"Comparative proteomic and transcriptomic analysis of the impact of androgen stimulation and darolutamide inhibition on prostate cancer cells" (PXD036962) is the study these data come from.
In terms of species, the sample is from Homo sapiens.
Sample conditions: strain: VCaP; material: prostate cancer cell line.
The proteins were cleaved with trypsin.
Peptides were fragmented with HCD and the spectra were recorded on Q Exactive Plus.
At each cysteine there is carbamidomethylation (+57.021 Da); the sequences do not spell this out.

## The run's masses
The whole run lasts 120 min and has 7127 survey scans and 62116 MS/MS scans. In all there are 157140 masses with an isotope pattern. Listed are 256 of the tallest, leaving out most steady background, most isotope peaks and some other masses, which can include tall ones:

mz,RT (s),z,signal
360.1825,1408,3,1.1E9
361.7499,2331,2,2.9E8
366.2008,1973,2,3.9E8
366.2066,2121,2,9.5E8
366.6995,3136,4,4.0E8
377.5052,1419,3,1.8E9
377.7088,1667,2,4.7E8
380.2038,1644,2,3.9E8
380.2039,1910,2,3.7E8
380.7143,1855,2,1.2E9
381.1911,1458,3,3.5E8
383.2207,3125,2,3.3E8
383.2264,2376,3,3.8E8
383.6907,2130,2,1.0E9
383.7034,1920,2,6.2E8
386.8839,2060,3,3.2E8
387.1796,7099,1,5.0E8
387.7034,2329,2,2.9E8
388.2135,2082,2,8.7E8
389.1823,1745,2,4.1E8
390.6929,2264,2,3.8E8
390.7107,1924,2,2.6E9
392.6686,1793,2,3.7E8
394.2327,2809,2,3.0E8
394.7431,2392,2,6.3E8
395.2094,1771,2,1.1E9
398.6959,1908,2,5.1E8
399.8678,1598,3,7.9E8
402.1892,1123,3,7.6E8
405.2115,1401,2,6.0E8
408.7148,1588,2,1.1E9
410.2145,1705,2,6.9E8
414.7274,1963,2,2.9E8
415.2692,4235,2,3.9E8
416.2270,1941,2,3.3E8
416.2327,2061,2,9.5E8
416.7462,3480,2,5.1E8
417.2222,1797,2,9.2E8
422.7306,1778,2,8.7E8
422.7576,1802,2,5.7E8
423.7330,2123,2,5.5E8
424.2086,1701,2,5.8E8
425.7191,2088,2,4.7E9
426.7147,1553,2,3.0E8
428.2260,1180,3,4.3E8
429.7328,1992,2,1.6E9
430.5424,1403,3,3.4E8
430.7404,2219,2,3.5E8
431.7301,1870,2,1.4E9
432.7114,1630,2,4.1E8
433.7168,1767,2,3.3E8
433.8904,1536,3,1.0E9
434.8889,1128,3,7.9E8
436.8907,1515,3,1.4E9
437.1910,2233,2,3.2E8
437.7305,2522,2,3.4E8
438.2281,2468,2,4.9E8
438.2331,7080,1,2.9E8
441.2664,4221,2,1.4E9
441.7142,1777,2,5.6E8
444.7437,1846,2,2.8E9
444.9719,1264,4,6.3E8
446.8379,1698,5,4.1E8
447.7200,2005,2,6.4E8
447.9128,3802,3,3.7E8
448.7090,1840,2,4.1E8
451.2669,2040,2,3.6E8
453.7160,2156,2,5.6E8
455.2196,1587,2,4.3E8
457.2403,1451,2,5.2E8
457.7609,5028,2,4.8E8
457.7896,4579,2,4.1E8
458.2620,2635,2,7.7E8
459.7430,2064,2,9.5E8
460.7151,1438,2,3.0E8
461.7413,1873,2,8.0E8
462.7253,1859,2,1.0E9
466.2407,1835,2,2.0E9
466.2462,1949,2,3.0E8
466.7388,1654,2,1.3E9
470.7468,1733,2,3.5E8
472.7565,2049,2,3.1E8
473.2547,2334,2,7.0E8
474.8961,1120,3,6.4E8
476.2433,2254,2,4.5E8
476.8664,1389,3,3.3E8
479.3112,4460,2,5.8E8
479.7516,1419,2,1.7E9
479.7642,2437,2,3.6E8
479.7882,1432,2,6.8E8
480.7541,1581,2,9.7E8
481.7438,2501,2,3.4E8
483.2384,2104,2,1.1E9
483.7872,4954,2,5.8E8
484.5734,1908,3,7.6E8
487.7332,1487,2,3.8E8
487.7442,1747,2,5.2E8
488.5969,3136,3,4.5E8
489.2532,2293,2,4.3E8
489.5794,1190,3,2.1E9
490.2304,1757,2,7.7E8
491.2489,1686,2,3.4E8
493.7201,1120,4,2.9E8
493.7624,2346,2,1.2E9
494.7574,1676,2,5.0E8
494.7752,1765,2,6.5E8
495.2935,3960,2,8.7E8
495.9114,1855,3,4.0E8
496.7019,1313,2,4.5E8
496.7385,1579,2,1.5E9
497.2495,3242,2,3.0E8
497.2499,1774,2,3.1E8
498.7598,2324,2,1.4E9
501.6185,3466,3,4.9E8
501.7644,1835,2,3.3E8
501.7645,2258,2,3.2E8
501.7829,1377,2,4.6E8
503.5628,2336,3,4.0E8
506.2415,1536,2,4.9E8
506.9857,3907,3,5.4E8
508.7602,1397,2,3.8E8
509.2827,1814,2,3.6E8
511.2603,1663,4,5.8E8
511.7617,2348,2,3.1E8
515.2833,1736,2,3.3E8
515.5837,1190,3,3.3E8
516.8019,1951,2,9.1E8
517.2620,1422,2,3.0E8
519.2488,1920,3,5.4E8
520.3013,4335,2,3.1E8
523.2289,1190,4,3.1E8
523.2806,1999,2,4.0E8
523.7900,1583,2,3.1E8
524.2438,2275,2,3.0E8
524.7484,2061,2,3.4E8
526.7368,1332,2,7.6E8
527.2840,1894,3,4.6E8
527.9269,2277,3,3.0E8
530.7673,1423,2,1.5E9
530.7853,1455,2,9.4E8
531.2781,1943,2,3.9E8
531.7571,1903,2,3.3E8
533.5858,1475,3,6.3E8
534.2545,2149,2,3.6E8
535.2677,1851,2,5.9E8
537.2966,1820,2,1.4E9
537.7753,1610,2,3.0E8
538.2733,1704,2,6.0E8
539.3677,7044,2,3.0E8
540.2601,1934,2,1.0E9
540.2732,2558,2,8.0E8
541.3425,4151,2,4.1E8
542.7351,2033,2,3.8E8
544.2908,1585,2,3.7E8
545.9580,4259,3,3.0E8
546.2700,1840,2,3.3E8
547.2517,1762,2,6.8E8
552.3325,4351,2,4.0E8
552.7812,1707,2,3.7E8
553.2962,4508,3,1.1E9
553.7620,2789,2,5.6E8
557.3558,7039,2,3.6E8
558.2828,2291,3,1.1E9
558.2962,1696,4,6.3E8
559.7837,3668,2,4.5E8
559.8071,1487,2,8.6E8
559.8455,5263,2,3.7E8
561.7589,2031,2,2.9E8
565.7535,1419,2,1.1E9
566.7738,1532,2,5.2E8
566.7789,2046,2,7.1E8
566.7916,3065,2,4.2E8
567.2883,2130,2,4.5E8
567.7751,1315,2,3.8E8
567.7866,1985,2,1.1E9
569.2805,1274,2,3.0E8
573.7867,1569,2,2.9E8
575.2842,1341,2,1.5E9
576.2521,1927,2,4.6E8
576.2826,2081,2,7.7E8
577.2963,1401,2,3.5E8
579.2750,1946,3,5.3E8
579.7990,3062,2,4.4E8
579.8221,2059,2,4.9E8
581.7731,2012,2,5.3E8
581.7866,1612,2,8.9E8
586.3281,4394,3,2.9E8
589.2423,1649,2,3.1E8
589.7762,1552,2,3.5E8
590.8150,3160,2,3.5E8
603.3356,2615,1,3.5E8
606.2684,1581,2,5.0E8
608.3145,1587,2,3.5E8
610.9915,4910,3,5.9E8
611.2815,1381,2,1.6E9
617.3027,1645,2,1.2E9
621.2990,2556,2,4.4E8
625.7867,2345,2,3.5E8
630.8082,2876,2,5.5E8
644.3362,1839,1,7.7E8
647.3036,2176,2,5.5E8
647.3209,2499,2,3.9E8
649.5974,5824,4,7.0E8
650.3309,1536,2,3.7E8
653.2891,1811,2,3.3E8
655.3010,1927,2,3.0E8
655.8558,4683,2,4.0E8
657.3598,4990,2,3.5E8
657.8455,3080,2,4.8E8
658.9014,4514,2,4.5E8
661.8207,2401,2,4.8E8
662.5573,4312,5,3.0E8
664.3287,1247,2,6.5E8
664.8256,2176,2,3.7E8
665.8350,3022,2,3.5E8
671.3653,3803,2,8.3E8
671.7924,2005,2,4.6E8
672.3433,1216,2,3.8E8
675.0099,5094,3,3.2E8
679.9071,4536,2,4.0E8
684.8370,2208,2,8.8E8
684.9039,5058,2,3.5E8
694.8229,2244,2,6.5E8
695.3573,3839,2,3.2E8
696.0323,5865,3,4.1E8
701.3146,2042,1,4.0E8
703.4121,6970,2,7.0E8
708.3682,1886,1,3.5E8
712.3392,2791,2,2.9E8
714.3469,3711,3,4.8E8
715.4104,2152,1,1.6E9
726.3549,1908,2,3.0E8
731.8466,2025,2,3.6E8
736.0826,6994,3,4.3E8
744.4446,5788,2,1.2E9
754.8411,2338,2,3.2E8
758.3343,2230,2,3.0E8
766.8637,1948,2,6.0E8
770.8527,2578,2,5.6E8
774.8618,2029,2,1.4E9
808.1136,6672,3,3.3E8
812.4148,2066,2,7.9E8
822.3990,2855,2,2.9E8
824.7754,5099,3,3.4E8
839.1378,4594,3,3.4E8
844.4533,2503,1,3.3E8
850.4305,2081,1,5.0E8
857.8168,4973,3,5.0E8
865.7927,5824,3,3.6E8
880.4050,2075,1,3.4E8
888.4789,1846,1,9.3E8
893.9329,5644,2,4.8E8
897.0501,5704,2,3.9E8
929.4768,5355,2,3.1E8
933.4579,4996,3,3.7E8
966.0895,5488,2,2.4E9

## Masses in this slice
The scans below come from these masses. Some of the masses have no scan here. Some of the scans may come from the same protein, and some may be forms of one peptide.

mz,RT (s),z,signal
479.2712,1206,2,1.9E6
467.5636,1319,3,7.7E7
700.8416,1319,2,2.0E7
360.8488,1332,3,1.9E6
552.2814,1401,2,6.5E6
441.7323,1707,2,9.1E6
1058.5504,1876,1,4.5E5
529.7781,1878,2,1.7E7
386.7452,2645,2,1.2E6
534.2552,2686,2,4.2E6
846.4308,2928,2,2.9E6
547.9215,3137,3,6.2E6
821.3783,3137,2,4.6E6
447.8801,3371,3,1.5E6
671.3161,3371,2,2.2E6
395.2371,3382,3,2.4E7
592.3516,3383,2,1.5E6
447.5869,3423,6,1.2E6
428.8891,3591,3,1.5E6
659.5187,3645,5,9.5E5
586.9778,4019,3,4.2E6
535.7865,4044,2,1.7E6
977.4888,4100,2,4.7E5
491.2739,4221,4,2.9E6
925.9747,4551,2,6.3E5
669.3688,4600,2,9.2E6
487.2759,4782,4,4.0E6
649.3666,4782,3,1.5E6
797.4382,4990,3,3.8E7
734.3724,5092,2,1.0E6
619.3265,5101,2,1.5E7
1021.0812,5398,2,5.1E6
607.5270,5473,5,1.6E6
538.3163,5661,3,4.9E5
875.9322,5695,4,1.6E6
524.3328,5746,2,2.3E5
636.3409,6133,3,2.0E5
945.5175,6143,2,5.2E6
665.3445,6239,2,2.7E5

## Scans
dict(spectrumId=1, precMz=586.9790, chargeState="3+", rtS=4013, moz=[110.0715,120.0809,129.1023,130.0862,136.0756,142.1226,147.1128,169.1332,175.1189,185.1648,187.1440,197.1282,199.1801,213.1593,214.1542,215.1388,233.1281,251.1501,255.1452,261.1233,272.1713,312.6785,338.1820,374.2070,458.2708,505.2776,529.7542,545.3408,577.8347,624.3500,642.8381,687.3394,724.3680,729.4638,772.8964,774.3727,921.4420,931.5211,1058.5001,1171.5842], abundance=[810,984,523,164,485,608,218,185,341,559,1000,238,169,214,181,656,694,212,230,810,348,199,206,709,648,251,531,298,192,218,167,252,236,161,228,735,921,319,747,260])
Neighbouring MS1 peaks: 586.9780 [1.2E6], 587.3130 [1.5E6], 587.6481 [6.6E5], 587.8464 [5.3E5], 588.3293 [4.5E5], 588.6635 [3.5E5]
Ranked matches:
* ITPYLLHFSNDSVPR (confidence 99%)
Peak identities: 187.14 (a_2), 120.08 (Imm-F), 921.44 (y_8), 110.07 (Imm-H), 261.12 (internal-PY), 1058.50 (y_9), 774.37 (y_7), 374.21 (internal-PYL), 233.13 (internal-PY-28), 215.14 (b_2), 458.27 (y_4), 529.75 (y_9^2), 136.08 (Imm-Y), 272.17 (y_2), 175.12 (y_1), 1171.58 (y_10), 687.34 (y_6), 197.13 (b_2-18), 724.37 (y_12^2), 255.15 (y_2-17), 772.90 (y_13^2), 624.35 (internal-PYLLH), 251.15 (internal-LH), 642.84 (y_11^2)

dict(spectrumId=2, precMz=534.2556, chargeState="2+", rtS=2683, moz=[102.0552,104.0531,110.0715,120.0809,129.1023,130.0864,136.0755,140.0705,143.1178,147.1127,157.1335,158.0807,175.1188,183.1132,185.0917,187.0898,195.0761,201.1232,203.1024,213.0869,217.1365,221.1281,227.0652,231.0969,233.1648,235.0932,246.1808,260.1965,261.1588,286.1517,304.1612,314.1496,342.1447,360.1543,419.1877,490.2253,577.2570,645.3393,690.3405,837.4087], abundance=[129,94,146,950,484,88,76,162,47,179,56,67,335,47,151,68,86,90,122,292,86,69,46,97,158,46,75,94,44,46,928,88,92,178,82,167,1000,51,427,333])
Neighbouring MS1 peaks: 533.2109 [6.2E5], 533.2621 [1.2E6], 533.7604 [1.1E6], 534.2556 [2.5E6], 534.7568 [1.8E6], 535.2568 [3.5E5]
Ranked matches:
* ETFLSADER (confidence 99%)
Peak identities: 577.26 (y_5), 120.08 (Imm-F), 304.16 (y_2), 690.34 (y_6), 175.12 (y_1), 837.41 (y_7), 213.09 (b_2-18), 360.15 (b_3-18), 490.23 (y_4), 233.16 (internal-FL-28), 102.06 (a_1), 203.10 (a_2), 231.10 (b_2), 201.12 (internal-LS), 419.19 (y_3), 183.11 (internal-LS-18), 286.15 (y_2-18), 261.16 (internal-FL)

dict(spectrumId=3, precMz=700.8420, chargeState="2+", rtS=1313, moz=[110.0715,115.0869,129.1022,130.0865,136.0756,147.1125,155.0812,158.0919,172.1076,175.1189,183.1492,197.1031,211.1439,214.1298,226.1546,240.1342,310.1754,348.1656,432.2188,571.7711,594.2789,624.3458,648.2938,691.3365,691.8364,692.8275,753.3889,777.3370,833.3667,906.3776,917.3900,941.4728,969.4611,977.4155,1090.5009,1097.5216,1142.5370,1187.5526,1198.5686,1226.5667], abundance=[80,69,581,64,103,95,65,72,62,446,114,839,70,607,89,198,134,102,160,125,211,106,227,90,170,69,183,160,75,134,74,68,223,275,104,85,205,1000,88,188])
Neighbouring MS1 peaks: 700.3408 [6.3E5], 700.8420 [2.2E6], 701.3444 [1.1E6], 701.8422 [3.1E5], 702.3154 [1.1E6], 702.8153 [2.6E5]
Ranked matches:
* GRPLAEESEQER (confidence 99%)
Peak identities: 1187.55 (y_10), 197.10 (b_2-17), 214.13 (b_2), 175.12 (y_1), 977.42 (y_8), 648.29 (y_5), 969.46 (b_9), 594.28 (y_10^2), 1226.57 (b_11), 753.39 (b_7), 691.84 (p-18^2), 432.22 (y_3), 777.34 (y_6), 906.38 (y_7), 183.15 (internal-PL-28), 624.35 (b_6), 1090.50 (y_9), 1198.57 (a_11), 1097.52 (b_10), 158.09 (y_1-17), 211.14 (internal-PL), 941.47 (a_9)

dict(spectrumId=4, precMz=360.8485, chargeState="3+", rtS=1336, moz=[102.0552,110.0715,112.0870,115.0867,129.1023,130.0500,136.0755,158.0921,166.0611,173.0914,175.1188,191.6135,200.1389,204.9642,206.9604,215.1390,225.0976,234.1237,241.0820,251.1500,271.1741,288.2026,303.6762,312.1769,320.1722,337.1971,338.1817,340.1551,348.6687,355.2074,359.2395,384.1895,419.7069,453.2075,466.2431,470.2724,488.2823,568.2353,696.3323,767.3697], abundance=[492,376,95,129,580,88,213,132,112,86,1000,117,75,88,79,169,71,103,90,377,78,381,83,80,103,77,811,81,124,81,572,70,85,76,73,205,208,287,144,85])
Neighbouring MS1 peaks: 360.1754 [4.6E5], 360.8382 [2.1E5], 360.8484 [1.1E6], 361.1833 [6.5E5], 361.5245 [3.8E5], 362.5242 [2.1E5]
Ranked matches:
* LEAAKDDYR (confidence 99%)
Peak identities: 175.12 (y_1), 338.18 (y_2), 102.06 (Imm-E), 568.24 (y_4), 136.08 (Imm-Y), 215.14 (a_2), 696.33 (y_5), 158.09 (y_1-17), 348.67 (y_5^2), 320.17 (y_2-18), 112.09 (Imm-R-17), 419.71 (y_7^2), 767.37 (y_6), 340.16 (y_5-17^2), 271.17 (internal-AAK), 453.21 (y_3), 200.14 (internal-AK), 384.19 (y_6^2)

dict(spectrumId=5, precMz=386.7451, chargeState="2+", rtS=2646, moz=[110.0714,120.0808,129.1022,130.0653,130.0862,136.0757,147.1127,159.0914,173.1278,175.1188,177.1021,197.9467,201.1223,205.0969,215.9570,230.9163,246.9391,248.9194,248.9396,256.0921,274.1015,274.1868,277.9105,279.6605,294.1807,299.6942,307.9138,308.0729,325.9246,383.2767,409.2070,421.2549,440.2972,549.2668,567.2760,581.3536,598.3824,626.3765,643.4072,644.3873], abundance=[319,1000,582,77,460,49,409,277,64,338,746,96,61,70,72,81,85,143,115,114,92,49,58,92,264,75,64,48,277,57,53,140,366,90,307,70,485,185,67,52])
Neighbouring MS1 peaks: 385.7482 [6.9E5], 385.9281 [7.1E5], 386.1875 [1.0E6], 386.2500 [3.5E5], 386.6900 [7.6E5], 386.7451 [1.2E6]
Ranked matches:
* RLLGGTR (confidence 40%)
* something else (confidence 60%)
Peak identities: 440.30 (b_4), 175.12 (y_1), 383.28 (b_3)

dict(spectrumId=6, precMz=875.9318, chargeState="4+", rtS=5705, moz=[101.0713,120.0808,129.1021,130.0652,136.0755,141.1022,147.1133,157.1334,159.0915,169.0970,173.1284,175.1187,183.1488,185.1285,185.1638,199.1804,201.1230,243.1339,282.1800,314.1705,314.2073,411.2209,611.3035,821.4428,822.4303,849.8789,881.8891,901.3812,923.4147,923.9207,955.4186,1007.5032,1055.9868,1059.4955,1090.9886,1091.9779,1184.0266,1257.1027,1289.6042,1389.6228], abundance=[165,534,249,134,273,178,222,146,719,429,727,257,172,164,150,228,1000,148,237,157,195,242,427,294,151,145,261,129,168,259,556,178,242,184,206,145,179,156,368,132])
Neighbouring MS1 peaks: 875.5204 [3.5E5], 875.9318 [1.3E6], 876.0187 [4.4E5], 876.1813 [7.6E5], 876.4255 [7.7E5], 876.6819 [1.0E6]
Ranked matches:
* SLLPALEAEPLWATVFGSQSHHEVTM[Oxidation]SYPMR (confidence 60%)
* SLLPALEAEPLWATVFGSQSHHEVTMSYPM[Oxidation]R (confidence 25%)
Localization is not certain.
Peak identities (top candidate): 201.12 (b_2), 173.13 (a_2), 159.09 (Imm-W), 955.42 (y_16^2), 120.08 (Imm-F), 169.10 (internal-PA), 611.30 (internal-PALEAE), 136.08 (Imm-Y), 881.89 (y_15^2), 923.92 (y_16-64^2 13C), 175.12 (y_1), 411.22 (internal-PALE), 282.18 (internal-LPA), 1090.99 (y_19^2), 314.21 (b_3), 1184.03 (y_20^2), 141.10 (internal-PA-28), 923.41 (y_16-64^2), 101.07 (Imm-Q), 185.13 (internal-AL), 314.17 (internal-ALE), 243.13 (internal-LE), 157.13 (internal-AL-28), 849.88 (y_15-64^2), 901.38 (y_7)

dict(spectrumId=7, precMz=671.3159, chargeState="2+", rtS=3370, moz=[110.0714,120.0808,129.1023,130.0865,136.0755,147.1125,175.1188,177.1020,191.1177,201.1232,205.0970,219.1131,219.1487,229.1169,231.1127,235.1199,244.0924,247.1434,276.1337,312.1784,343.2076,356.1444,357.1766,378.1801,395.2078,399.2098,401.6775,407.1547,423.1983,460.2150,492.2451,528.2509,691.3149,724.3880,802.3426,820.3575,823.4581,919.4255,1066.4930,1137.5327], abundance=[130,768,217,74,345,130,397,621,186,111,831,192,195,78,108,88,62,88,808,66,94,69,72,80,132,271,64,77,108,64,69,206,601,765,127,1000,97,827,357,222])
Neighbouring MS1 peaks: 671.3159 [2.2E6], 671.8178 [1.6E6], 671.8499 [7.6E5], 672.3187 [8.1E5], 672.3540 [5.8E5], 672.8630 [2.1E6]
Ranked matches:
* GFAFVEYESHR (confidence 99%)
Peak identities: 820.36 (y_6), 205.10 (b_2), 919.43 (y_7), 276.13 (b_3), 120.08 (Imm-F), 177.10 (a_2), 691.31 (y_5), 175.12 (y_1), 1066.49 (y_8), 136.08 (Imm-Y), 399.21 (y_3), 1137.53 (y_9), 528.25 (y_4), 219.15 (internal-FV-28), 219.11 (internal-FA), 191.12 (internal-FA-28), 395.21 (a_4), 110.07 (Imm-H), 802.34 (y_6-18), 201.12 (internal-VE-28), 423.20 (b_4), 247.14 (internal-FV), 229.12 (internal-VE), 312.18 (y_2), 401.68 (y_6-18^2), 460.22 (y_7^2)
Looks chimeric with: YGGELVPHFPAR, 2+, precursor 671.85. Ions: 343.21 (y_3), 407.15 (b_4), 724.39 (y_6), 823.46 (y_7)

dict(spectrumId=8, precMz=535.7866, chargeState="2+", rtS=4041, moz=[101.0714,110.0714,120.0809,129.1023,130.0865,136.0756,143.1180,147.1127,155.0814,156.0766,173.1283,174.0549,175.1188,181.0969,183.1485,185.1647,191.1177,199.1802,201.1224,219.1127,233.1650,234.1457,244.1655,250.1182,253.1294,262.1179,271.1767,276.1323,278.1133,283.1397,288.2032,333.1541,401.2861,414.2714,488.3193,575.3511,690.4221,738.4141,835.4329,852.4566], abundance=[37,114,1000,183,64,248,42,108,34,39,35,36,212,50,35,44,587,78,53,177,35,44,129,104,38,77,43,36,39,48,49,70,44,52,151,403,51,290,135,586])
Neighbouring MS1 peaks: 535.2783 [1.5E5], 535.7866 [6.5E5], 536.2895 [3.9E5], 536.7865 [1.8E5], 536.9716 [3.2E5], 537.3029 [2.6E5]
Ranked matches:
* AFNYSSLLR (confidence 99%)
Peak identities: 120.08 (Imm-F), 191.12 (a_2), 852.46 (y_7), 575.35 (y_5), 738.41 (y_6), 136.08 (Imm-Y), 175.12 (y_1), 219.11 (b_2), 488.32 (y_4), 835.43 (y_7-17), 250.12 (internal-NY-28), 262.12 (internal-FN), 333.15 (b_3), 201.12 (internal-SL), 288.20 (y_2), 401.29 (y_3), 271.18 (y_2-17), 278.11 (internal-NY), 173.13 (internal-SL-28)

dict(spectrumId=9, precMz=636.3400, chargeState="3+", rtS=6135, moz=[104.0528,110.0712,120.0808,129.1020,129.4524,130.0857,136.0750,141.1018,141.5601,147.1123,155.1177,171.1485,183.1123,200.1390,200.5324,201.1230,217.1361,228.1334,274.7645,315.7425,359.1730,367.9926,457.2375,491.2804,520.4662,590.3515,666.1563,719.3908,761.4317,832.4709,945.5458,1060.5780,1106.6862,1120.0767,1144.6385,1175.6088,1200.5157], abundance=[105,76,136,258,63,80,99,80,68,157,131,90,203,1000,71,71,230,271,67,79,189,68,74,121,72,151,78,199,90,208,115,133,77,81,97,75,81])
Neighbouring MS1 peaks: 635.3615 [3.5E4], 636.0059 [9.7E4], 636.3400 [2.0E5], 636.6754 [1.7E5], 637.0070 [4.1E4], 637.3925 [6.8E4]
Ranked matches:
* NIMINLM[Oxidation]DILEVDTKK at M+1 (confidence 90%)
* NIM[Oxidation]INLMDILEVDTKK at M+1 (confidence 10%)
Localization is not certain.
Peak identities (top candidate): 200.14 (a_2), 228.13 (b_2), 129.10 (y_1-18), 832.47 (y_7), 719.39 (y_6), 359.17 (b_3), 147.11 (y_1), 590.35 (y_5), 1060.58 (y_9), 491.28 (y_4), 104.05 (Imm-M), 130.09 (y_1-17)

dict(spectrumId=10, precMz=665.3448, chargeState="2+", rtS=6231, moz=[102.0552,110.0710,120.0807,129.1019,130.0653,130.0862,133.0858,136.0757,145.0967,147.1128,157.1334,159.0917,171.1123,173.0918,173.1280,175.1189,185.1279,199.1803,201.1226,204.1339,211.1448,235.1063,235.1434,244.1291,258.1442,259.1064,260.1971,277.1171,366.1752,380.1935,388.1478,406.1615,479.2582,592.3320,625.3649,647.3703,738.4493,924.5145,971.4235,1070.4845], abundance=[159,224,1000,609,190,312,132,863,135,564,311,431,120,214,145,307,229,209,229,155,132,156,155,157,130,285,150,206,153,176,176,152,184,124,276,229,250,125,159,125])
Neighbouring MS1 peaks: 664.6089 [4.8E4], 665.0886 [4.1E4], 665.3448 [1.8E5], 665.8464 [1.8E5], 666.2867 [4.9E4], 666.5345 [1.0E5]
Ranked matches:
* [Formyl]-FTEWLHEVLK (confidence 80%)
* FT[Formyl]EWLHEVLK (confidence 5%)
* something else (confidence 15%)
Localization is not certain.
Peak identities (top candidate): 120.08 (Imm-F), 129.10 (y_1-18), 147.11 (y_1), 159.09 (Imm-W), 130.09 (y_1-17), 259.11 (b_2-18), 625.36 (y_5), 738.45 (y_6), 110.07 (Imm-H), 277.12 (b_2), 479.26 (internal-LHEV), 380.19 (internal-LHE), 388.15 (b_3-18), 102.06 (Imm-E), 971.42 (b_7), 366.18 (internal-HEV), 406.16 (b_3), 260.20 (y_2), 1070.48 (b_8)

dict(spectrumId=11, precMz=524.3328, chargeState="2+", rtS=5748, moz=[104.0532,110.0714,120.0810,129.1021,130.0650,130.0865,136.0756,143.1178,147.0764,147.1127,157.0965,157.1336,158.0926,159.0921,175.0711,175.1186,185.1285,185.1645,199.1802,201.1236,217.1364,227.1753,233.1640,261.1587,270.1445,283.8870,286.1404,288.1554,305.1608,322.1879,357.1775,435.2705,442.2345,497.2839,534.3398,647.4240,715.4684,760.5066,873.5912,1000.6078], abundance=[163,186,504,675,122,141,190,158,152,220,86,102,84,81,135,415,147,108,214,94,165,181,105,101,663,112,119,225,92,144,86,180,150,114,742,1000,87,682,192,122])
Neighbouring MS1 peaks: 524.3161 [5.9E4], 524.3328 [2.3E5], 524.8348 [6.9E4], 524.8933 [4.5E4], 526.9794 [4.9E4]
Ranked matches:
* SSLLLVLFR (confidence 99%)
Peak identities: 647.42 (y_5), 534.34 (y_4), 760.51 (y_6), 270.14 (b_3-18), 120.08 (Imm-F), 175.12 (y_1), 288.16 (b_3), 199.18 (internal-LL-28), 873.59 (y_7), 227.18 (internal-LL), 435.27 (y_3), 147.08 (a_2), 322.19 (y_2), 175.07 (b_2), 233.16 (internal-LF-28), 261.16 (internal-LF), 201.12 (internal-SL), 305.16 (y_2-17), 158.09 (y_1-17)

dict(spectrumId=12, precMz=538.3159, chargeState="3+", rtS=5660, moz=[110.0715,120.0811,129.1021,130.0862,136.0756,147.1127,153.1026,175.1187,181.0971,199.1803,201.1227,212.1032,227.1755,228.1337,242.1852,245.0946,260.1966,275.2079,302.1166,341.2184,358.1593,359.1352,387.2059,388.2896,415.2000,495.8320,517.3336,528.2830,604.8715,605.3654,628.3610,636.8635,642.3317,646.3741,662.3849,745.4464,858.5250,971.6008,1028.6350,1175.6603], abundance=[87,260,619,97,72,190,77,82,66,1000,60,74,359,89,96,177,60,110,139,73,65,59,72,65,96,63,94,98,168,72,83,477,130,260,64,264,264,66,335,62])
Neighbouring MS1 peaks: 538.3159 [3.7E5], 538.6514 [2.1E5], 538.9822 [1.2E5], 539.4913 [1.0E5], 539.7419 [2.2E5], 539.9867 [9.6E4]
Ranked matches:
* IINPM[Oxidation]GLLVEELKK (confidence 99%)
Peak identities: 199.18 (a_2), 129.10 (y_1-18), 636.86 (y_11^2), 227.18 (b_2), 1028.64 (y_9), 858.53 (y_7), 745.45 (y_6), 646.37 (y_5), 147.11 (y_1), 245.09 (internal-PM[Oxidation]), 302.12 (internal-PM[Oxidation]G), 642.33 (b_6), 275.21 (y_2), 528.28 (internal-PM[Oxidation]GLL), 130.09 (y_1-17), 415.20 (internal-PM[Oxidation]GL), 242.19 (internal-LK), 517.33 (y_4), 228.13 (internal-IN), 628.36 (y_5-18), 212.10 (internal-NP), 341.22 (b_3), 971.60 (y_8), 388.29 (y_3), 358.16 (internal-VEE), 1175.66 (y_10), 359.14 (internal-NPM[Oxidation])

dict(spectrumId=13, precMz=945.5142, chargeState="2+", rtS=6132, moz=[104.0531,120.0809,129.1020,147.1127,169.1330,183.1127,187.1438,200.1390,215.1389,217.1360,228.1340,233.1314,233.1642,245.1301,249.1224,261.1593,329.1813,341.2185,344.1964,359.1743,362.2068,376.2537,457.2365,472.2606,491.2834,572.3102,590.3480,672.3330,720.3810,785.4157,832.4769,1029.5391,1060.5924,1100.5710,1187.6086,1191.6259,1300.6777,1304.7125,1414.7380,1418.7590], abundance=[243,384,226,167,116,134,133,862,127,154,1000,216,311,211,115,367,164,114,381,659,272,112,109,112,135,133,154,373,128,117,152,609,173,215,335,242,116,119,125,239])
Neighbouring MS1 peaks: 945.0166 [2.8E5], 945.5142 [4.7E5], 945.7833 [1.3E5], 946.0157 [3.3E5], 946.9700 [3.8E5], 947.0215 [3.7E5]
Ranked matches:
* NIMINLMDILEVDTKK (confidence 90%)
Peak identities: 228.13 (b_2), 200.14 (a_2), 359.17 (b_3), 104.05 (Imm-M), 1191.63 (y_10), 1418.76 (y_12), 129.10 (y_1-18), 245.13 (internal-IM), 1060.59 (y_9), 147.11 (y_1), 217.14 (internal-IM-28), 590.35 (y_5), 832.48 (y_7), 491.28 (y_4), 1304.71 (y_11), 1300.68 (b_11), 341.22 (internal-INL), 376.25 (y_3), 472.26 (b_4)

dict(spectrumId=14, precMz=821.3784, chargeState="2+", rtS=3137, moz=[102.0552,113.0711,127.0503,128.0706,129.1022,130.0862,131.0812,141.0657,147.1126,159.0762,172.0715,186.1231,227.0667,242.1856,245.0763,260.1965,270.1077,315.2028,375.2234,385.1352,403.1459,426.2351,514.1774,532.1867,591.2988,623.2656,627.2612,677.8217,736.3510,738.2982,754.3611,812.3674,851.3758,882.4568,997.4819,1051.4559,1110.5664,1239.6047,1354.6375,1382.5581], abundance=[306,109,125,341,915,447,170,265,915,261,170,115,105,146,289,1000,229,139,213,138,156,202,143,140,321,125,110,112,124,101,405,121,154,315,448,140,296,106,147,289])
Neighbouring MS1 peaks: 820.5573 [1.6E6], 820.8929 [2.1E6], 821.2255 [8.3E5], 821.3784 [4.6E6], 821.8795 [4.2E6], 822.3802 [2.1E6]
Ranked matches:
* GTEDELDKYSEDLK (confidence 99%)
Peak identities: 260.20 (y_2), 147.11 (y_1), 129.10 (y_1-18), 997.48 (y_8), 130.09 (y_1-17), 754.36 (y_6), 591.30 (y_5), 882.46 (y_7), 102.06 (Imm-E), 1110.57 (y_9), 1382.56 (b_12), 245.08 (internal-ED), 141.07 (b_2-18), 159.08 (b_2), 270.11 (b_3-18), 375.22 (y_3), 131.08 (a_2), 403.15 (b_4), 1354.64 (y_11), 242.19 (y_2-18), 514.18 (b_5-18), 1051.46 (b_9), 532.19 (b_5), 385.14 (b_4-18), 736.35 (y_6-18), 812.37 (p-18^2), 677.82 (y_11^2), 627.26 (b_6-18), 1239.60 (y_10), 227.07 (internal-ED-18)

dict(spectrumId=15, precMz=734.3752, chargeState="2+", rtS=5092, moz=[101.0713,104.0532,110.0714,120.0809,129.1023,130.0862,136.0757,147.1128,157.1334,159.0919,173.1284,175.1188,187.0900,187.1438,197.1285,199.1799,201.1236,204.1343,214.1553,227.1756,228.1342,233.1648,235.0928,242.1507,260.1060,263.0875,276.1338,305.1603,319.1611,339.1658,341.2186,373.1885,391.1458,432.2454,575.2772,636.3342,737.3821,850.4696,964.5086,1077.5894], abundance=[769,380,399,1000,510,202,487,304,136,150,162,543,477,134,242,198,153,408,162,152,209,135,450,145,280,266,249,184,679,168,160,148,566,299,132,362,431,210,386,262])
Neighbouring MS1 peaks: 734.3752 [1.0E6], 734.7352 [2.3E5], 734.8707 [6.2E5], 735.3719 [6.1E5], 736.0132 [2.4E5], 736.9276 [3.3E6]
Ranked matches:
* MMQINLTGFLN[Deamidated]GK (confidence 99%)
Peak identities: 120.08 (Imm-F), 101.07 (Imm-Q), 319.16 (y_3), 391.15 (b_3), 129.10 (y_1-18), 235.09 (a_2), 737.38 (y_7), 204.13 (y_2), 964.51 (y_9), 104.05 (Imm-M), 636.33 (y_6), 147.11 (y_1), 432.25 (y_4), 260.11 (internal-MQ), 263.09 (b_2), 1077.59 (y_10), 850.47 (y_8), 228.13 (internal-IN), 130.09 (y_1-17), 214.16 (internal-QI-28), 341.22 (internal-INL), 373.19 (internal-MQI), 242.15 (internal-QI)

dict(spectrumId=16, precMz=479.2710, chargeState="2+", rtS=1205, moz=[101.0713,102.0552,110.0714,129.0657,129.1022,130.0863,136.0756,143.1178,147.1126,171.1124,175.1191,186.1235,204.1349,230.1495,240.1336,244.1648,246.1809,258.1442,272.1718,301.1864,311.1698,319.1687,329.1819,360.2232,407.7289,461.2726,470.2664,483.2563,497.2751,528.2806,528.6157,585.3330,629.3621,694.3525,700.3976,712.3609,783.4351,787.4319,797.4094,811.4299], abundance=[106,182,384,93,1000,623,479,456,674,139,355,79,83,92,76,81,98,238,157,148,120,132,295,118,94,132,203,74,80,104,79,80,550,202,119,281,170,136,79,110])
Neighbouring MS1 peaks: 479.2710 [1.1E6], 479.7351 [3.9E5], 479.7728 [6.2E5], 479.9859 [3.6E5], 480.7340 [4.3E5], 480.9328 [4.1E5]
Ranked matches:
* [Acetyl]-QNVINTVK (confidence 90%)
Peak identities: 129.10 (y_1-18), 147.11 (y_1), 130.09 (y_1-17), 329.18 (internal-INT), 712.36 (b_6), 470.27 (p-18^2), 694.35 (b_6-18), 783.44 (a_7), 461.27 (y_4), 311.17 (internal-INT-18), 811.43 (b_7), 101.07 (Imm-Q), 246.18 (y_2), 497.28 (b_4)

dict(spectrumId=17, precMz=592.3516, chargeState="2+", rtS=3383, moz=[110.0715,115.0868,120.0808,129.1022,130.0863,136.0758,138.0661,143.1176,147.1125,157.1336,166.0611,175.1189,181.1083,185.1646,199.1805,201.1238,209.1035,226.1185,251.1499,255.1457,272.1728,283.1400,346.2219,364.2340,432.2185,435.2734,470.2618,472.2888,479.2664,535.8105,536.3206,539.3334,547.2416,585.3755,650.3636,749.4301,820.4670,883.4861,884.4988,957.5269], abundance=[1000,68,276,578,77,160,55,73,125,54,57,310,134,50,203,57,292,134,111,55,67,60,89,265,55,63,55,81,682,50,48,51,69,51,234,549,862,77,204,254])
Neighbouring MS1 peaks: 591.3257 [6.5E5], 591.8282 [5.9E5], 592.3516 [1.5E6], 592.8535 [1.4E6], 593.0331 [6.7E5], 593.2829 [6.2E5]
Ranked matches:
* LLHAVNTFLR (confidence 99%)
Peak identities: 110.07 (Imm-H), 820.47 (y_7), 479.27 (y_8^2), 749.43 (b_7), 175.12 (y_1), 209.10 (internal-HA), 120.08 (Imm-F), 364.23 (b_3), 957.53 (y_8), 650.36 (y_5), 199.18 (a_2), 181.11 (internal-HA-28), 251.15 (internal-LH), 346.22 (b_3-18), 435.27 (b_4), 470.26 (y_8-18^2), 535.81 (y_9^2), 536.32 (y_4)

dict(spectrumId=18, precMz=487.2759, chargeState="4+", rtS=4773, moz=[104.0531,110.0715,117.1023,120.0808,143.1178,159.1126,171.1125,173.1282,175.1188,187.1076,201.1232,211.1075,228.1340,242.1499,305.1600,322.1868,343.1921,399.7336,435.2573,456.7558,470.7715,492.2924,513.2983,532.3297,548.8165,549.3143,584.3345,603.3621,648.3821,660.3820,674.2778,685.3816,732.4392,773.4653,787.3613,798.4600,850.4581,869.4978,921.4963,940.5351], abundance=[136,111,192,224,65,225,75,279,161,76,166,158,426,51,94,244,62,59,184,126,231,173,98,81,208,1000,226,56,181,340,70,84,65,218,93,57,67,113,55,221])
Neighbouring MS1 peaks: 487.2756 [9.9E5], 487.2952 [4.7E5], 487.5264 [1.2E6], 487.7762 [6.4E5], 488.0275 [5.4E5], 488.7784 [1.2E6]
Ranked matches:
* VQPTHVIHLAAMVGGLFR (confidence 99%)
Peak identities: 549.31 (y_5), 228.13 (b_2), 322.19 (y_2), 584.33 (b_11^2), 120.08 (Imm-F), 548.82 (b_10^2), 648.38 (y_6), 492.29 (y_4), 175.12 (y_1), 211.11 (b_2-17), 104.05 (Imm-M), 456.76 (b_8^2), 110.07 (Imm-H), 513.30 (b_9^2), 305.16 (y_2-17), 685.38 (internal-PTHVIH), 171.11 (internal-GL), 850.46 (y_8), 143.12 (internal-GL-28), 921.50 (y_9)

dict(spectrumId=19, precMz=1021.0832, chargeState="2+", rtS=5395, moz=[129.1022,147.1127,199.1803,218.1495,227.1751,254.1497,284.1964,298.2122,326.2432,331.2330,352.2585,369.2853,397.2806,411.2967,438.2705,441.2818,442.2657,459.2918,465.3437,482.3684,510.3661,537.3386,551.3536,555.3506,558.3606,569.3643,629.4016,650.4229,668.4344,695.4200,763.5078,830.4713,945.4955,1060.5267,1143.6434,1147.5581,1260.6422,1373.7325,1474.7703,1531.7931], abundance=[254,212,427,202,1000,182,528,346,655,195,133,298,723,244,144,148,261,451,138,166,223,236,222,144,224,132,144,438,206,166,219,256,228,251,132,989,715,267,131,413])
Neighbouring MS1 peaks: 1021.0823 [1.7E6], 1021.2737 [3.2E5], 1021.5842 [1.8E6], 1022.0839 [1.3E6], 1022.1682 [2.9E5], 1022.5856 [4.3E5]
Ranked matches:
* LLVALGTLISDDSNAVQLAK (confidence 99%)
Peak identities: 227.18 (b_2), 1147.56 (y_11), 397.28 (b_4), 1260.64 (y_12), 326.24 (b_3), 284.20 (internal-LVA), 459.29 (y_4), 650.42 (b_7-18), 199.18 (a_2), 1531.79 (y_15), 369.29 (a_4), 1373.73 (y_13), 442.27 (y_4-17), 830.47 (y_8), 129.10 (y_1-18), 1060.53 (y_10), 945.50 (y_9), 558.36 (y_5), 510.37 (b_5), 763.51 (b_8-18), 147.11 (y_1), 668.43 (b_7), 218.15 (y_2), 331.23 (y_3), 482.37 (a_5), 441.28 (y_4-18), 629.40 (y_6), 1474.77 (y_14)

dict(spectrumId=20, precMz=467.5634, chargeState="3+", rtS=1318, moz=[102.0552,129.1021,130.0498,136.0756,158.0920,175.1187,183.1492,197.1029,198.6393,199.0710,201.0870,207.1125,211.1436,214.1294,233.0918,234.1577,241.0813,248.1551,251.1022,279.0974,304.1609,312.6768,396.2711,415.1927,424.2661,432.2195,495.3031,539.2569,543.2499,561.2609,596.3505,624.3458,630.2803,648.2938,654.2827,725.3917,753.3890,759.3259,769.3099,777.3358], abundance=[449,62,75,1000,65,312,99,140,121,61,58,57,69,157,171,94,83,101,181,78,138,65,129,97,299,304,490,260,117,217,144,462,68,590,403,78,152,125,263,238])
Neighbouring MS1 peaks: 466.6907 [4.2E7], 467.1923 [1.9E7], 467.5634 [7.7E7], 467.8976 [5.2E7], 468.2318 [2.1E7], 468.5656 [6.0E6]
The same neutral mass as scan 3, at another charge and at about the same time. Shared peaks include scan 3's b_2, b_6, b_7, y_1, y_3, y_5 and y_6.
Ranked matches:
* GRPLAEESEQER (confidence 99%)
Peak identities: 648.29 (y_5), 495.30 (b_5), 624.35 (b_6), 102.06 (Imm-E), 175.12 (y_1), 432.22 (y_3), 424.27 (b_4), 777.34 (y_6), 561.26 (y_4), 214.13 (b_2), 753.39 (b_7), 596.35 (a_6), 197.10 (b_2-17), 304.16 (y_2), 396.27 (a_4), 759.33 (y_6-18), 543.25 (y_4-18), 248.16 (b_5^2), 183.15 (internal-PL-28), 415.19 (y_3-17), 725.39 (a_7), 211.14 (internal-PL), 630.28 (y_5-18), 312.68 (b_6^2), 158.09 (y_1-17), 201.09 (internal-AE)

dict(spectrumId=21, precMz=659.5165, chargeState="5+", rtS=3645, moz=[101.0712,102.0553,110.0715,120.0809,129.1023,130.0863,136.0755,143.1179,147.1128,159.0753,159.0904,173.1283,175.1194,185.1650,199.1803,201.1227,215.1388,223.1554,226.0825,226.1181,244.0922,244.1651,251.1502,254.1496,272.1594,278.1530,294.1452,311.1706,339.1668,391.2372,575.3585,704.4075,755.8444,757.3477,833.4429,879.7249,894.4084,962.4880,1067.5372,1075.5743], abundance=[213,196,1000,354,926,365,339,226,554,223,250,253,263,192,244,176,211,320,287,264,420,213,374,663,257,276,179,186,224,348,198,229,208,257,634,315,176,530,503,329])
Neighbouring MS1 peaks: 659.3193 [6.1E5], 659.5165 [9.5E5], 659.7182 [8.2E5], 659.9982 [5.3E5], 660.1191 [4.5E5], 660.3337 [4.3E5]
Ranked matches:
* ASLLTGLPQHQN[Deamidated]GMYGLHQDVHHFNSFDK at M+1 (confidence 80%)
* something else (confidence 20%)
Peak identities: 110.07 (Imm-H), 129.10 (y_1-18), 254.15 (b_3-18), 147.11 (y_1), 130.09 (y_1-17), 120.08 (Imm-F), 136.08 (Imm-Y), 879.72 (y_22^3), 757.35 (y_6), 272.16 (b_3), 159.08 (b_2), 244.17 (a_3), 101.07 (Imm-Q), 755.84 (y_12^2), 894.41 (y_7)

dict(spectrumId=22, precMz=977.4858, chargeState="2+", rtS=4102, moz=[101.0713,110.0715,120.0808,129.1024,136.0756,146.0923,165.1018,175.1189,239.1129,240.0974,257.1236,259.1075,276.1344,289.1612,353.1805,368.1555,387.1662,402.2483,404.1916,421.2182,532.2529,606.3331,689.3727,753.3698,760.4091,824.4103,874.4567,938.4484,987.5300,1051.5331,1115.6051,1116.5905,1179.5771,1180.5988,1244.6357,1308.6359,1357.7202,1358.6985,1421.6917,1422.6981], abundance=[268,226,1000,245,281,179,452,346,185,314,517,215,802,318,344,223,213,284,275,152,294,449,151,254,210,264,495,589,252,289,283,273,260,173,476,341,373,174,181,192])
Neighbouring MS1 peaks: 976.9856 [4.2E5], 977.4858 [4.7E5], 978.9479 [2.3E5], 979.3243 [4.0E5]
Ranked matches:
* FQQQLEQLNAM[Oxidation]GFLNR at M+1 (confidence 90%)
Peak identities: 120.08 (Imm-F), 276.13 (b_2), 938.45 (y_8), 257.12 (internal-QQ), 874.46 (y_8-64), 1244.64 (y_11-64), 606.33 (y_5), 1357.72 (y_12-64), 175.12 (y_1), 1308.64 (y_11), 289.16 (y_2), 532.25 (b_4), 1051.53 (y_9), 402.25 (y_3), 404.19 (b_3), 101.07 (Imm-Q), 824.41 (y_7), 753.37 (y_6), 987.53 (y_9-64), 259.11 (b_2-17), 387.17 (b_3-17), 760.41 (y_7-64), 689.37 (y_6-64)

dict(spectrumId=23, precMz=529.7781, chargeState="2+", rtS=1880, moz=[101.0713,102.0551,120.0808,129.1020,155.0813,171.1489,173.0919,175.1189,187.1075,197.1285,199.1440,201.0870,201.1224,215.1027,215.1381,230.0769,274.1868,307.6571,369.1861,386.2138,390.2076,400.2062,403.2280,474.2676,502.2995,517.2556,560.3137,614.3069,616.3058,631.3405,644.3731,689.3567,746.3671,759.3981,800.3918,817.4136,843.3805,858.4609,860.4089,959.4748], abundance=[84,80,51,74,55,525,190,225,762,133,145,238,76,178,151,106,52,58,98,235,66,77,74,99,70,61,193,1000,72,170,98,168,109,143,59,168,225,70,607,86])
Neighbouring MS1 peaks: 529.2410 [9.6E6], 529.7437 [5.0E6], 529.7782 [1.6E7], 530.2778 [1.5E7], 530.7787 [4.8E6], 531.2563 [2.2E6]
Ranked matches:
* VVNDEEVVR (confidence 99%)
Peak identities: 860.41 (y_7), 171.15 (a_2), 175.12 (y_1), 843.38 (y_7-17), 631.34 (y_5), 199.14 (b_2), 746.37 (y_6), 230.08 (internal-ND), 959.47 (y_8), 102.06 (Imm-E), 502.30 (y_4), 307.66 (y_5-17^2), 274.19 (y_2)

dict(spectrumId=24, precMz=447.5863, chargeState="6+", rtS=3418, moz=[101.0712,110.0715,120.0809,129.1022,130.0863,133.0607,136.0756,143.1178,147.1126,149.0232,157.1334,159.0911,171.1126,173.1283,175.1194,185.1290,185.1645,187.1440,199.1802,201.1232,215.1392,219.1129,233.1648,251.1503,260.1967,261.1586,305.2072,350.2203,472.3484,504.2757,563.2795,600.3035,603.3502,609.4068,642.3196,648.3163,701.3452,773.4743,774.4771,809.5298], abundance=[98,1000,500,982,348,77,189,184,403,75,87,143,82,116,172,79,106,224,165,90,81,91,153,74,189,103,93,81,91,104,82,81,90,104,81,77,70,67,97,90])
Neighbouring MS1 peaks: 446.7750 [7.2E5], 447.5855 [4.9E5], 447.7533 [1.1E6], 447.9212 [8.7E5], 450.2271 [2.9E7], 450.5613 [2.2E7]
Ranked matches:
* ILKDQDTLSQHGIHDGLTVHLVIK (confidence 60%)
* something else (confidence 40%)
Peak identities: 110.07 (Imm-H), 129.10 (y_1-18), 147.11 (y_1), 130.09 (y_1-17), 260.20 (y_2), 199.18 (a_2), 609.41 (y_5), 101.07 (Imm-Q), 305.21 (y_5^2), 472.35 (y_4), 809.53 (y_7), 350.22 (internal-VHL)

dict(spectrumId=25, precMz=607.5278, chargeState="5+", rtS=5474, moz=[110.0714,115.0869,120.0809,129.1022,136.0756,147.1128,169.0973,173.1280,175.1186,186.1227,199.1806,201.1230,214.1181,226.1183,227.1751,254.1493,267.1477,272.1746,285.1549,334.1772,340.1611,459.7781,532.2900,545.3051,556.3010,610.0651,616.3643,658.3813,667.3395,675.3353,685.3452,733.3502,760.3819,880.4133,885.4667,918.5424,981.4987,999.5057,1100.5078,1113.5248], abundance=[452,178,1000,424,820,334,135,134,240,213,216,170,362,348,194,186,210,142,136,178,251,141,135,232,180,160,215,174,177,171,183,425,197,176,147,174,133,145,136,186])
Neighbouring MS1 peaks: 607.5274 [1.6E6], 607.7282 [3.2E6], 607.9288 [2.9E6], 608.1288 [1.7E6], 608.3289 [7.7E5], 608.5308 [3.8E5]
Ranked matches:
* VNASLLPQNVLDLHGLHVDEALEHLMR (confidence 90%)
Peak identities: 110.07 (Imm-H), 214.12 (b_2), 340.16 (internal-PQN), 175.12 (y_1), 186.12 (a_2), 267.15 (b_3-18), 760.38 (y_13^2), 1113.52 (y_9), 685.35 (y_5), 556.30 (y_4), 667.34 (y_5-18), 675.34 (y_11^2), 885.47 (y_15^2), 999.51 (y_17^2), 285.15 (b_3)

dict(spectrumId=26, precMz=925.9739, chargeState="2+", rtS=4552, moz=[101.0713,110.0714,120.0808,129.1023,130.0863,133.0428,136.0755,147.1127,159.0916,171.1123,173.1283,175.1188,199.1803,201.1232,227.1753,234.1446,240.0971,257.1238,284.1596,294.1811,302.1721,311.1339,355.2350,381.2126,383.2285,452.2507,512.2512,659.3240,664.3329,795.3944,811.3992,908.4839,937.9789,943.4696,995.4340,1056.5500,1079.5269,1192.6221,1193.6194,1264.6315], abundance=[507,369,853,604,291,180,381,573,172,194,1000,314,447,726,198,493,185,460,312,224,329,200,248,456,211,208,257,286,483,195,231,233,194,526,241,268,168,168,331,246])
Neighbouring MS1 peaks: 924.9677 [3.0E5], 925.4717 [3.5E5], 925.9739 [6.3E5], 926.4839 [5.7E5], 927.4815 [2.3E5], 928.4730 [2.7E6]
Ranked matches:
* SITVEQHIGNIFMFSK (confidence 99%)
Peak identities: 173.13 (a_2), 120.08 (Imm-F), 201.12 (b_2), 129.10 (y_1-18), 147.11 (y_1), 943.47 (y_8), 101.07 (Imm-Q), 234.14 (y_2), 381.21 (y_3), 110.07 (Imm-H), 1193.62 (y_10), 302.17 (b_3), 284.16 (b_3-18), 130.09 (y_1-17), 659.32 (y_5), 1056.55 (y_9), 512.25 (y_4), 908.48 (b_8), 383.23 (b_4-18), 795.39 (b_7), 171.11 (internal-IG), 1079.53 (b_10), 1192.62 (b_11)

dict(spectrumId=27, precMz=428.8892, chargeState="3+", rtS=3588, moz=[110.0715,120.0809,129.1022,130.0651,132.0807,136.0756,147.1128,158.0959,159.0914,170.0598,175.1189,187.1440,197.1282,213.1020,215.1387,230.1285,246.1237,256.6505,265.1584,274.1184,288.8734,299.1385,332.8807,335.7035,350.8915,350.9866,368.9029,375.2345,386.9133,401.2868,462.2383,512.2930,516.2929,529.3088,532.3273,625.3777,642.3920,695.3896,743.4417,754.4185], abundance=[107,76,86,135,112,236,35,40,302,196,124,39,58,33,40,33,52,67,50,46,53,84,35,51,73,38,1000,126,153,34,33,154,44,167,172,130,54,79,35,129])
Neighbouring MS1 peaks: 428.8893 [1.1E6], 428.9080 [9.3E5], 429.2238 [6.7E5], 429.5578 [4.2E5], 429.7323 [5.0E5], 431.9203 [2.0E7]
Ranked matches:
* WASWELHSLR (confidence 98%)
Peak identities: 159.09 (Imm-W), 512.29 (y_4), 625.38 (y_5), 754.42 (y_6), 375.23 (y_3), 175.12 (y_1), 110.07 (Imm-H), 256.65 (y_4^2), 230.13 (a_2), 462.24 (y_7-17^2)

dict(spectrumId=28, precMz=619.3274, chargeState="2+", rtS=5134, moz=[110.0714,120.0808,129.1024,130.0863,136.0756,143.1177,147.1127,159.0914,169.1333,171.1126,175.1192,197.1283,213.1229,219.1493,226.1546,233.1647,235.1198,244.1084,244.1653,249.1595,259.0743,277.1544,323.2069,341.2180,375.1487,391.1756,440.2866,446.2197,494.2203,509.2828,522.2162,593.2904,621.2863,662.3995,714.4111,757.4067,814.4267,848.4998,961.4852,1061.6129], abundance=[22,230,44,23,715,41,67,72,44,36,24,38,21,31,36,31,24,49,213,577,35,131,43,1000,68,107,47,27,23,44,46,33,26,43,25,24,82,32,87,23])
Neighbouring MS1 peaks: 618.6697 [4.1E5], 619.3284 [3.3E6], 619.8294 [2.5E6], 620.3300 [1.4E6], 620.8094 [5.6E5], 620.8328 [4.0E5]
Ranked matches:
* YLFGWMVPPK (confidence 99%)
Peak identities: 341.22 (y_3), 136.08 (Imm-Y), 249.16 (a_2), 120.08 (Imm-F), 244.17 (y_2), 277.15 (b_2), 391.18 (internal-FGW), 814.43 (y_7), 159.09 (Imm-W), 375.15 (internal-GWM), 147.11 (y_1), 244.11 (internal-GW), 440.29 (y_4), 522.22 (internal-FGWM), 169.13 (internal-VP-28), 129.10 (y_1-18), 323.21 (y_3-18), 197.13 (internal-VP), 226.15 (y_2-18), 757.41 (y_6), 130.09 (y_1-17)

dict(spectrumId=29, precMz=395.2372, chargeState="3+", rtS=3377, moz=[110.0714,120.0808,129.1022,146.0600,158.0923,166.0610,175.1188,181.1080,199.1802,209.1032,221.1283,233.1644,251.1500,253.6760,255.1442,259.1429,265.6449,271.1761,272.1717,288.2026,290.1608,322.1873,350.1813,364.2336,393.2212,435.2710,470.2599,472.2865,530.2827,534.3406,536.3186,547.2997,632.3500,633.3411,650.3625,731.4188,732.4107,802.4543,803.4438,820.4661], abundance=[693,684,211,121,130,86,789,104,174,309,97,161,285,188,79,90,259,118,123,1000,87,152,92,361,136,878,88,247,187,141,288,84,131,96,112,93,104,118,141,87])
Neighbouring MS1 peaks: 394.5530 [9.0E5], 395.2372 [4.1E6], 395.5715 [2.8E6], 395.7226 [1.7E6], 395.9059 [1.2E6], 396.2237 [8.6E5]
The same neutral mass as scan 17, at another charge and at about the same time. Recurring here: scan 17's b_3, b_4, y_1, y_4, y_5 and y_7.
Ranked matches:
* LLHAVNTFLR (confidence 99%)
Peak identities: 288.20 (y_2), 435.27 (b_4), 175.12 (y_1), 110.07 (Imm-H), 120.08 (Imm-F), 364.23 (b_3), 209.10 (internal-HA), 536.32 (y_4), 251.15 (internal-LH), 199.18 (a_2), 322.19 (internal-LHA), 803.44 (y_7-17), 534.34 (b_5), 632.35 (y_5-18), 158.09 (y_1-17), 271.18 (y_2-17), 802.45 (y_7-18), 650.36 (y_5), 181.11 (internal-HA-28), 633.34 (y_5-17), 731.42 (b_7-18), 470.26 (y_8-18^2), 820.47 (y_7)

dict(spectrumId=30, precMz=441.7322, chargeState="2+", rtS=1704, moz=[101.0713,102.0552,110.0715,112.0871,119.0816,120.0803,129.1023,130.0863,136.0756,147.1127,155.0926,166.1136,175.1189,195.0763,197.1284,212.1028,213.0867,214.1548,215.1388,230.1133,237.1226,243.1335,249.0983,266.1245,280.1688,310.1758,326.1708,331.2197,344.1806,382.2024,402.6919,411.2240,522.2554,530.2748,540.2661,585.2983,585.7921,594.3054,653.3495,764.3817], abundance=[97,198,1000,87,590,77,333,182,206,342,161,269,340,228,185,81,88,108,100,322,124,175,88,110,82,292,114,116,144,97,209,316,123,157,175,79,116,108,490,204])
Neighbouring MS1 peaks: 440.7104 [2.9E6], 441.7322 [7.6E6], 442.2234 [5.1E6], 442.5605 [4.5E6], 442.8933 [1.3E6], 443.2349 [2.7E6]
Ranked matches:
* TQLETYK (confidence 99%)
Peak identities: 653.35 (y_5), 147.11 (y_1), 129.10 (y_1-18), 230.11 (b_2), 411.22 (y_3), 310.18 (y_2), 136.08 (Imm-Y), 764.38 (y_6-17), 102.06 (Imm-E), 130.09 (y_1-17), 540.27 (y_4), 344.18 (internal-LET), 522.26 (y_4-18), 326.17 (b_3-17), 382.20 (y_6-18^2), 101.07 (Imm-Q), 213.09 (b_2-17), 212.10 (b_2-18)

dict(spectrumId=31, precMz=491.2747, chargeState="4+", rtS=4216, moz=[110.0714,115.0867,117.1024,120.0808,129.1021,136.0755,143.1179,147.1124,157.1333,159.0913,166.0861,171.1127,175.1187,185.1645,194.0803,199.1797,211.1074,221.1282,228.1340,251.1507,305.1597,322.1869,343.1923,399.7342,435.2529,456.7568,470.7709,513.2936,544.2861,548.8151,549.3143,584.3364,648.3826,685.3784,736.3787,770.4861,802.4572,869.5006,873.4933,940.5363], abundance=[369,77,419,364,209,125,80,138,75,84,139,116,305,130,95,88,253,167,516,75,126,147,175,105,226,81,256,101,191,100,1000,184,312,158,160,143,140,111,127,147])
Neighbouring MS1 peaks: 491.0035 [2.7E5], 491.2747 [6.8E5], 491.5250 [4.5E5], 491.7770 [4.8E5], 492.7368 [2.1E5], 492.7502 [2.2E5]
Compared with scan 18, the neutral mass is about 16.00 Da heavier. Recurring here: that scan's b_8^2, b_9^2, b_10^2, b_11^2, y_1, y_2, y_5 and y_6.
Ranked matches:
* VQPTHVIHLAAM[Oxidation]VGGLFR (confidence 99%)
Peak identities: 549.31 (y_5), 228.13 (b_2), 110.07 (Imm-H), 120.08 (Imm-F), 648.38 (y_6), 175.12 (y_1), 211.11 (b_2-17), 584.34 (b_11^2), 685.38 (internal-PTHVIH), 322.19 (y_2), 802.46 (y_8-64), 873.49 (y_9-64), 305.16 (y_2-17), 171.11 (internal-GL), 513.29 (b_9^2), 548.82 (b_10^2), 456.76 (b_8^2), 143.12 (internal-GL-28), 251.15 (internal-IH)

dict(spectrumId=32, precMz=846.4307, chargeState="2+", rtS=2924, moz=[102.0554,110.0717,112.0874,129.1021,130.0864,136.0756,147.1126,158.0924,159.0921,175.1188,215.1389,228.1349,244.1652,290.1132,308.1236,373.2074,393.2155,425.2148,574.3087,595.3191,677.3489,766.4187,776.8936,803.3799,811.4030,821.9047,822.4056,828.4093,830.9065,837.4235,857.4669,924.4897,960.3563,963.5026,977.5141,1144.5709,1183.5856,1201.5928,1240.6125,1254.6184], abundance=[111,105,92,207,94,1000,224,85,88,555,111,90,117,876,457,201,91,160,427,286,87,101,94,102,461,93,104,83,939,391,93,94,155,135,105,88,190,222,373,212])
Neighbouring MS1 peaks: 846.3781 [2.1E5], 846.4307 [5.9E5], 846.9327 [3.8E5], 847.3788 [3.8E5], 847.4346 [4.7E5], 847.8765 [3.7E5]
Ranked matches:
* GSYLGGYSAGR[Dimethyl]GIYSR (confidence 35%)
* something else (confidence 65%)
Peak identities: 136.08 (Imm-Y), 290.11 (b_3-18), 175.12 (y_1), 308.12 (b_3), 837.42 (p-18^2), 595.32 (y_5), 1254.62 (y_12-17), 425.21 (y_3), 977.51 (y_9-17), 112.09 (Imm-R-17), 228.13 (internal-LGG), 158.09 (y_1-17)

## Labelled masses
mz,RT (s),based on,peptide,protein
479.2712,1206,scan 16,[Acetyl]-QNVINTVK,ATG3
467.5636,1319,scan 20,GRPLAEESEQER,SLC35F6
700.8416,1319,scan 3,GRPLAEESEQER,SLC35F6
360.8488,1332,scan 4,LEAAKDDYR,HOOK1 (or a close relative)
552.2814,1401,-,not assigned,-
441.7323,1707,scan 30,TQLETYK,HOOK1
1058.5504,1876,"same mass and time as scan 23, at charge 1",VVNDEEVVR,UTP20
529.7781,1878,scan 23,VVNDEEVVR,UTP20
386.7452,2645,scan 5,RLLGGTR (only a guess),"SLC35F6 (or a close relative), if the peptide is right"
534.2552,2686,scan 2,ETFLSADER,PIK3R4
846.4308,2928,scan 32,GSYLGGYSAGR[Dimethyl]GIYSR (only a guess),"RBM47, if the peptide is right"
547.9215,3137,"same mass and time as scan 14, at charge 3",GTEDELDKYSEDLK,TPM4
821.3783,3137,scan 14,GTEDELDKYSEDLK,TPM4
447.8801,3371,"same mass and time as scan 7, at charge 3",GFAFVEYESHR,RBM47 (or a close relative)
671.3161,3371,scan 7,GFAFVEYESHR,RBM47 (or a close relative)
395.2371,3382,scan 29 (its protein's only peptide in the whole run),LLHAVNTFLR,CYFIP1 (rests on one peptide)
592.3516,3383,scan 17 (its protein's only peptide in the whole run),LLHAVNTFLR,CYFIP1 (rests on one peptide)
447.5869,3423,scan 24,ILKDQDTLSQHGIHDGLTVHLVIK (uncertain),"UBQLN1, if the peptide is right"
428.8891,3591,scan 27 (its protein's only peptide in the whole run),WASWELHSLR,ZNF24 (rests on one peptide)
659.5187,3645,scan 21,ASLLTGLPQHQN[Deamidated]GMYGLHQDVHHFNSFDK at M+1 (uncertain),"SGSH, if the peptide is right"
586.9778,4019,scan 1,ITPYLLHFSNDSVPR,PIK3R4
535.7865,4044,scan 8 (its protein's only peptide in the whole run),AFNYSSLLR,ZNF816 (or a close relative) (rests on one peptide)
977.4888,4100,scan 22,FQQQLEQLNAM[Oxidation]GFLNR at M+1,UBQLN2
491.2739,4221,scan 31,VQPTHVIHLAAM[Oxidation]VGGLFR,GFUS
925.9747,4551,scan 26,SITVEQHIGNIFMFSK,TMX2
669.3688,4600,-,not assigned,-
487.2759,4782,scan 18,VQPTHVIHLAAMVGGLFR,GFUS
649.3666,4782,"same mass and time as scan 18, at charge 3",VQPTHVIHLAAMVGGLFR,GFUS
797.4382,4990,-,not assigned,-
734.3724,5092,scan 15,MMQINLTGFLN[Deamidated]GK,SRRM1
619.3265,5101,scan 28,YLFGWMVPPK,DHCR24
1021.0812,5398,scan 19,LLVALGTLISDDSNAVQLAK,PLAA
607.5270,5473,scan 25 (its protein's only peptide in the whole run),VNASLLPQNVLDLHGLHVDEALEHLMR,N4BP2 (rests on one peptide)
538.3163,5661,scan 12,IINPM[Oxidation]GLLVEELKK,MRPL44
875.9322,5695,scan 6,SLLPALEAEPLWATVFGSQSHHEVTM[Oxidation]SYPMR (site uncertain),SGSH
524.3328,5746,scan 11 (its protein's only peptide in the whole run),SSLLLVLFR,ABCC10 (rests on one peptide)
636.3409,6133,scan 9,NIMINLM[Oxidation]DILEVDTKK at M+1 (site uncertain),DHCR24
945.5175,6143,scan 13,NIMINLMDILEVDTKK,DHCR24
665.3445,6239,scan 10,[Formyl]-FTEWLHEVLK (site uncertain),QRICH1

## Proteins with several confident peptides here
- Scans 1 and 2: 2 peptides of Phosphoinositide 3-kinase regulatory subunit 4 (PIK3R4, Q99570). These scans cover residues 334-342 and 418-432 of its 1358 residues.
- Scans 4 and 30: 2 peptides of Protein Hook homolog 1 (HOOK1, Q9UJC3). These scans cover residues 264-272 and 369-375 of its 728 residues. 1 of the peptides could also come from a close relative.
- Scans 9, 13 and 28: 2 peptides of Delta(24)-sterol reductase (DHCR24, Q15392). These scans cover residues 113-128 and 353-362 of its 516 residues.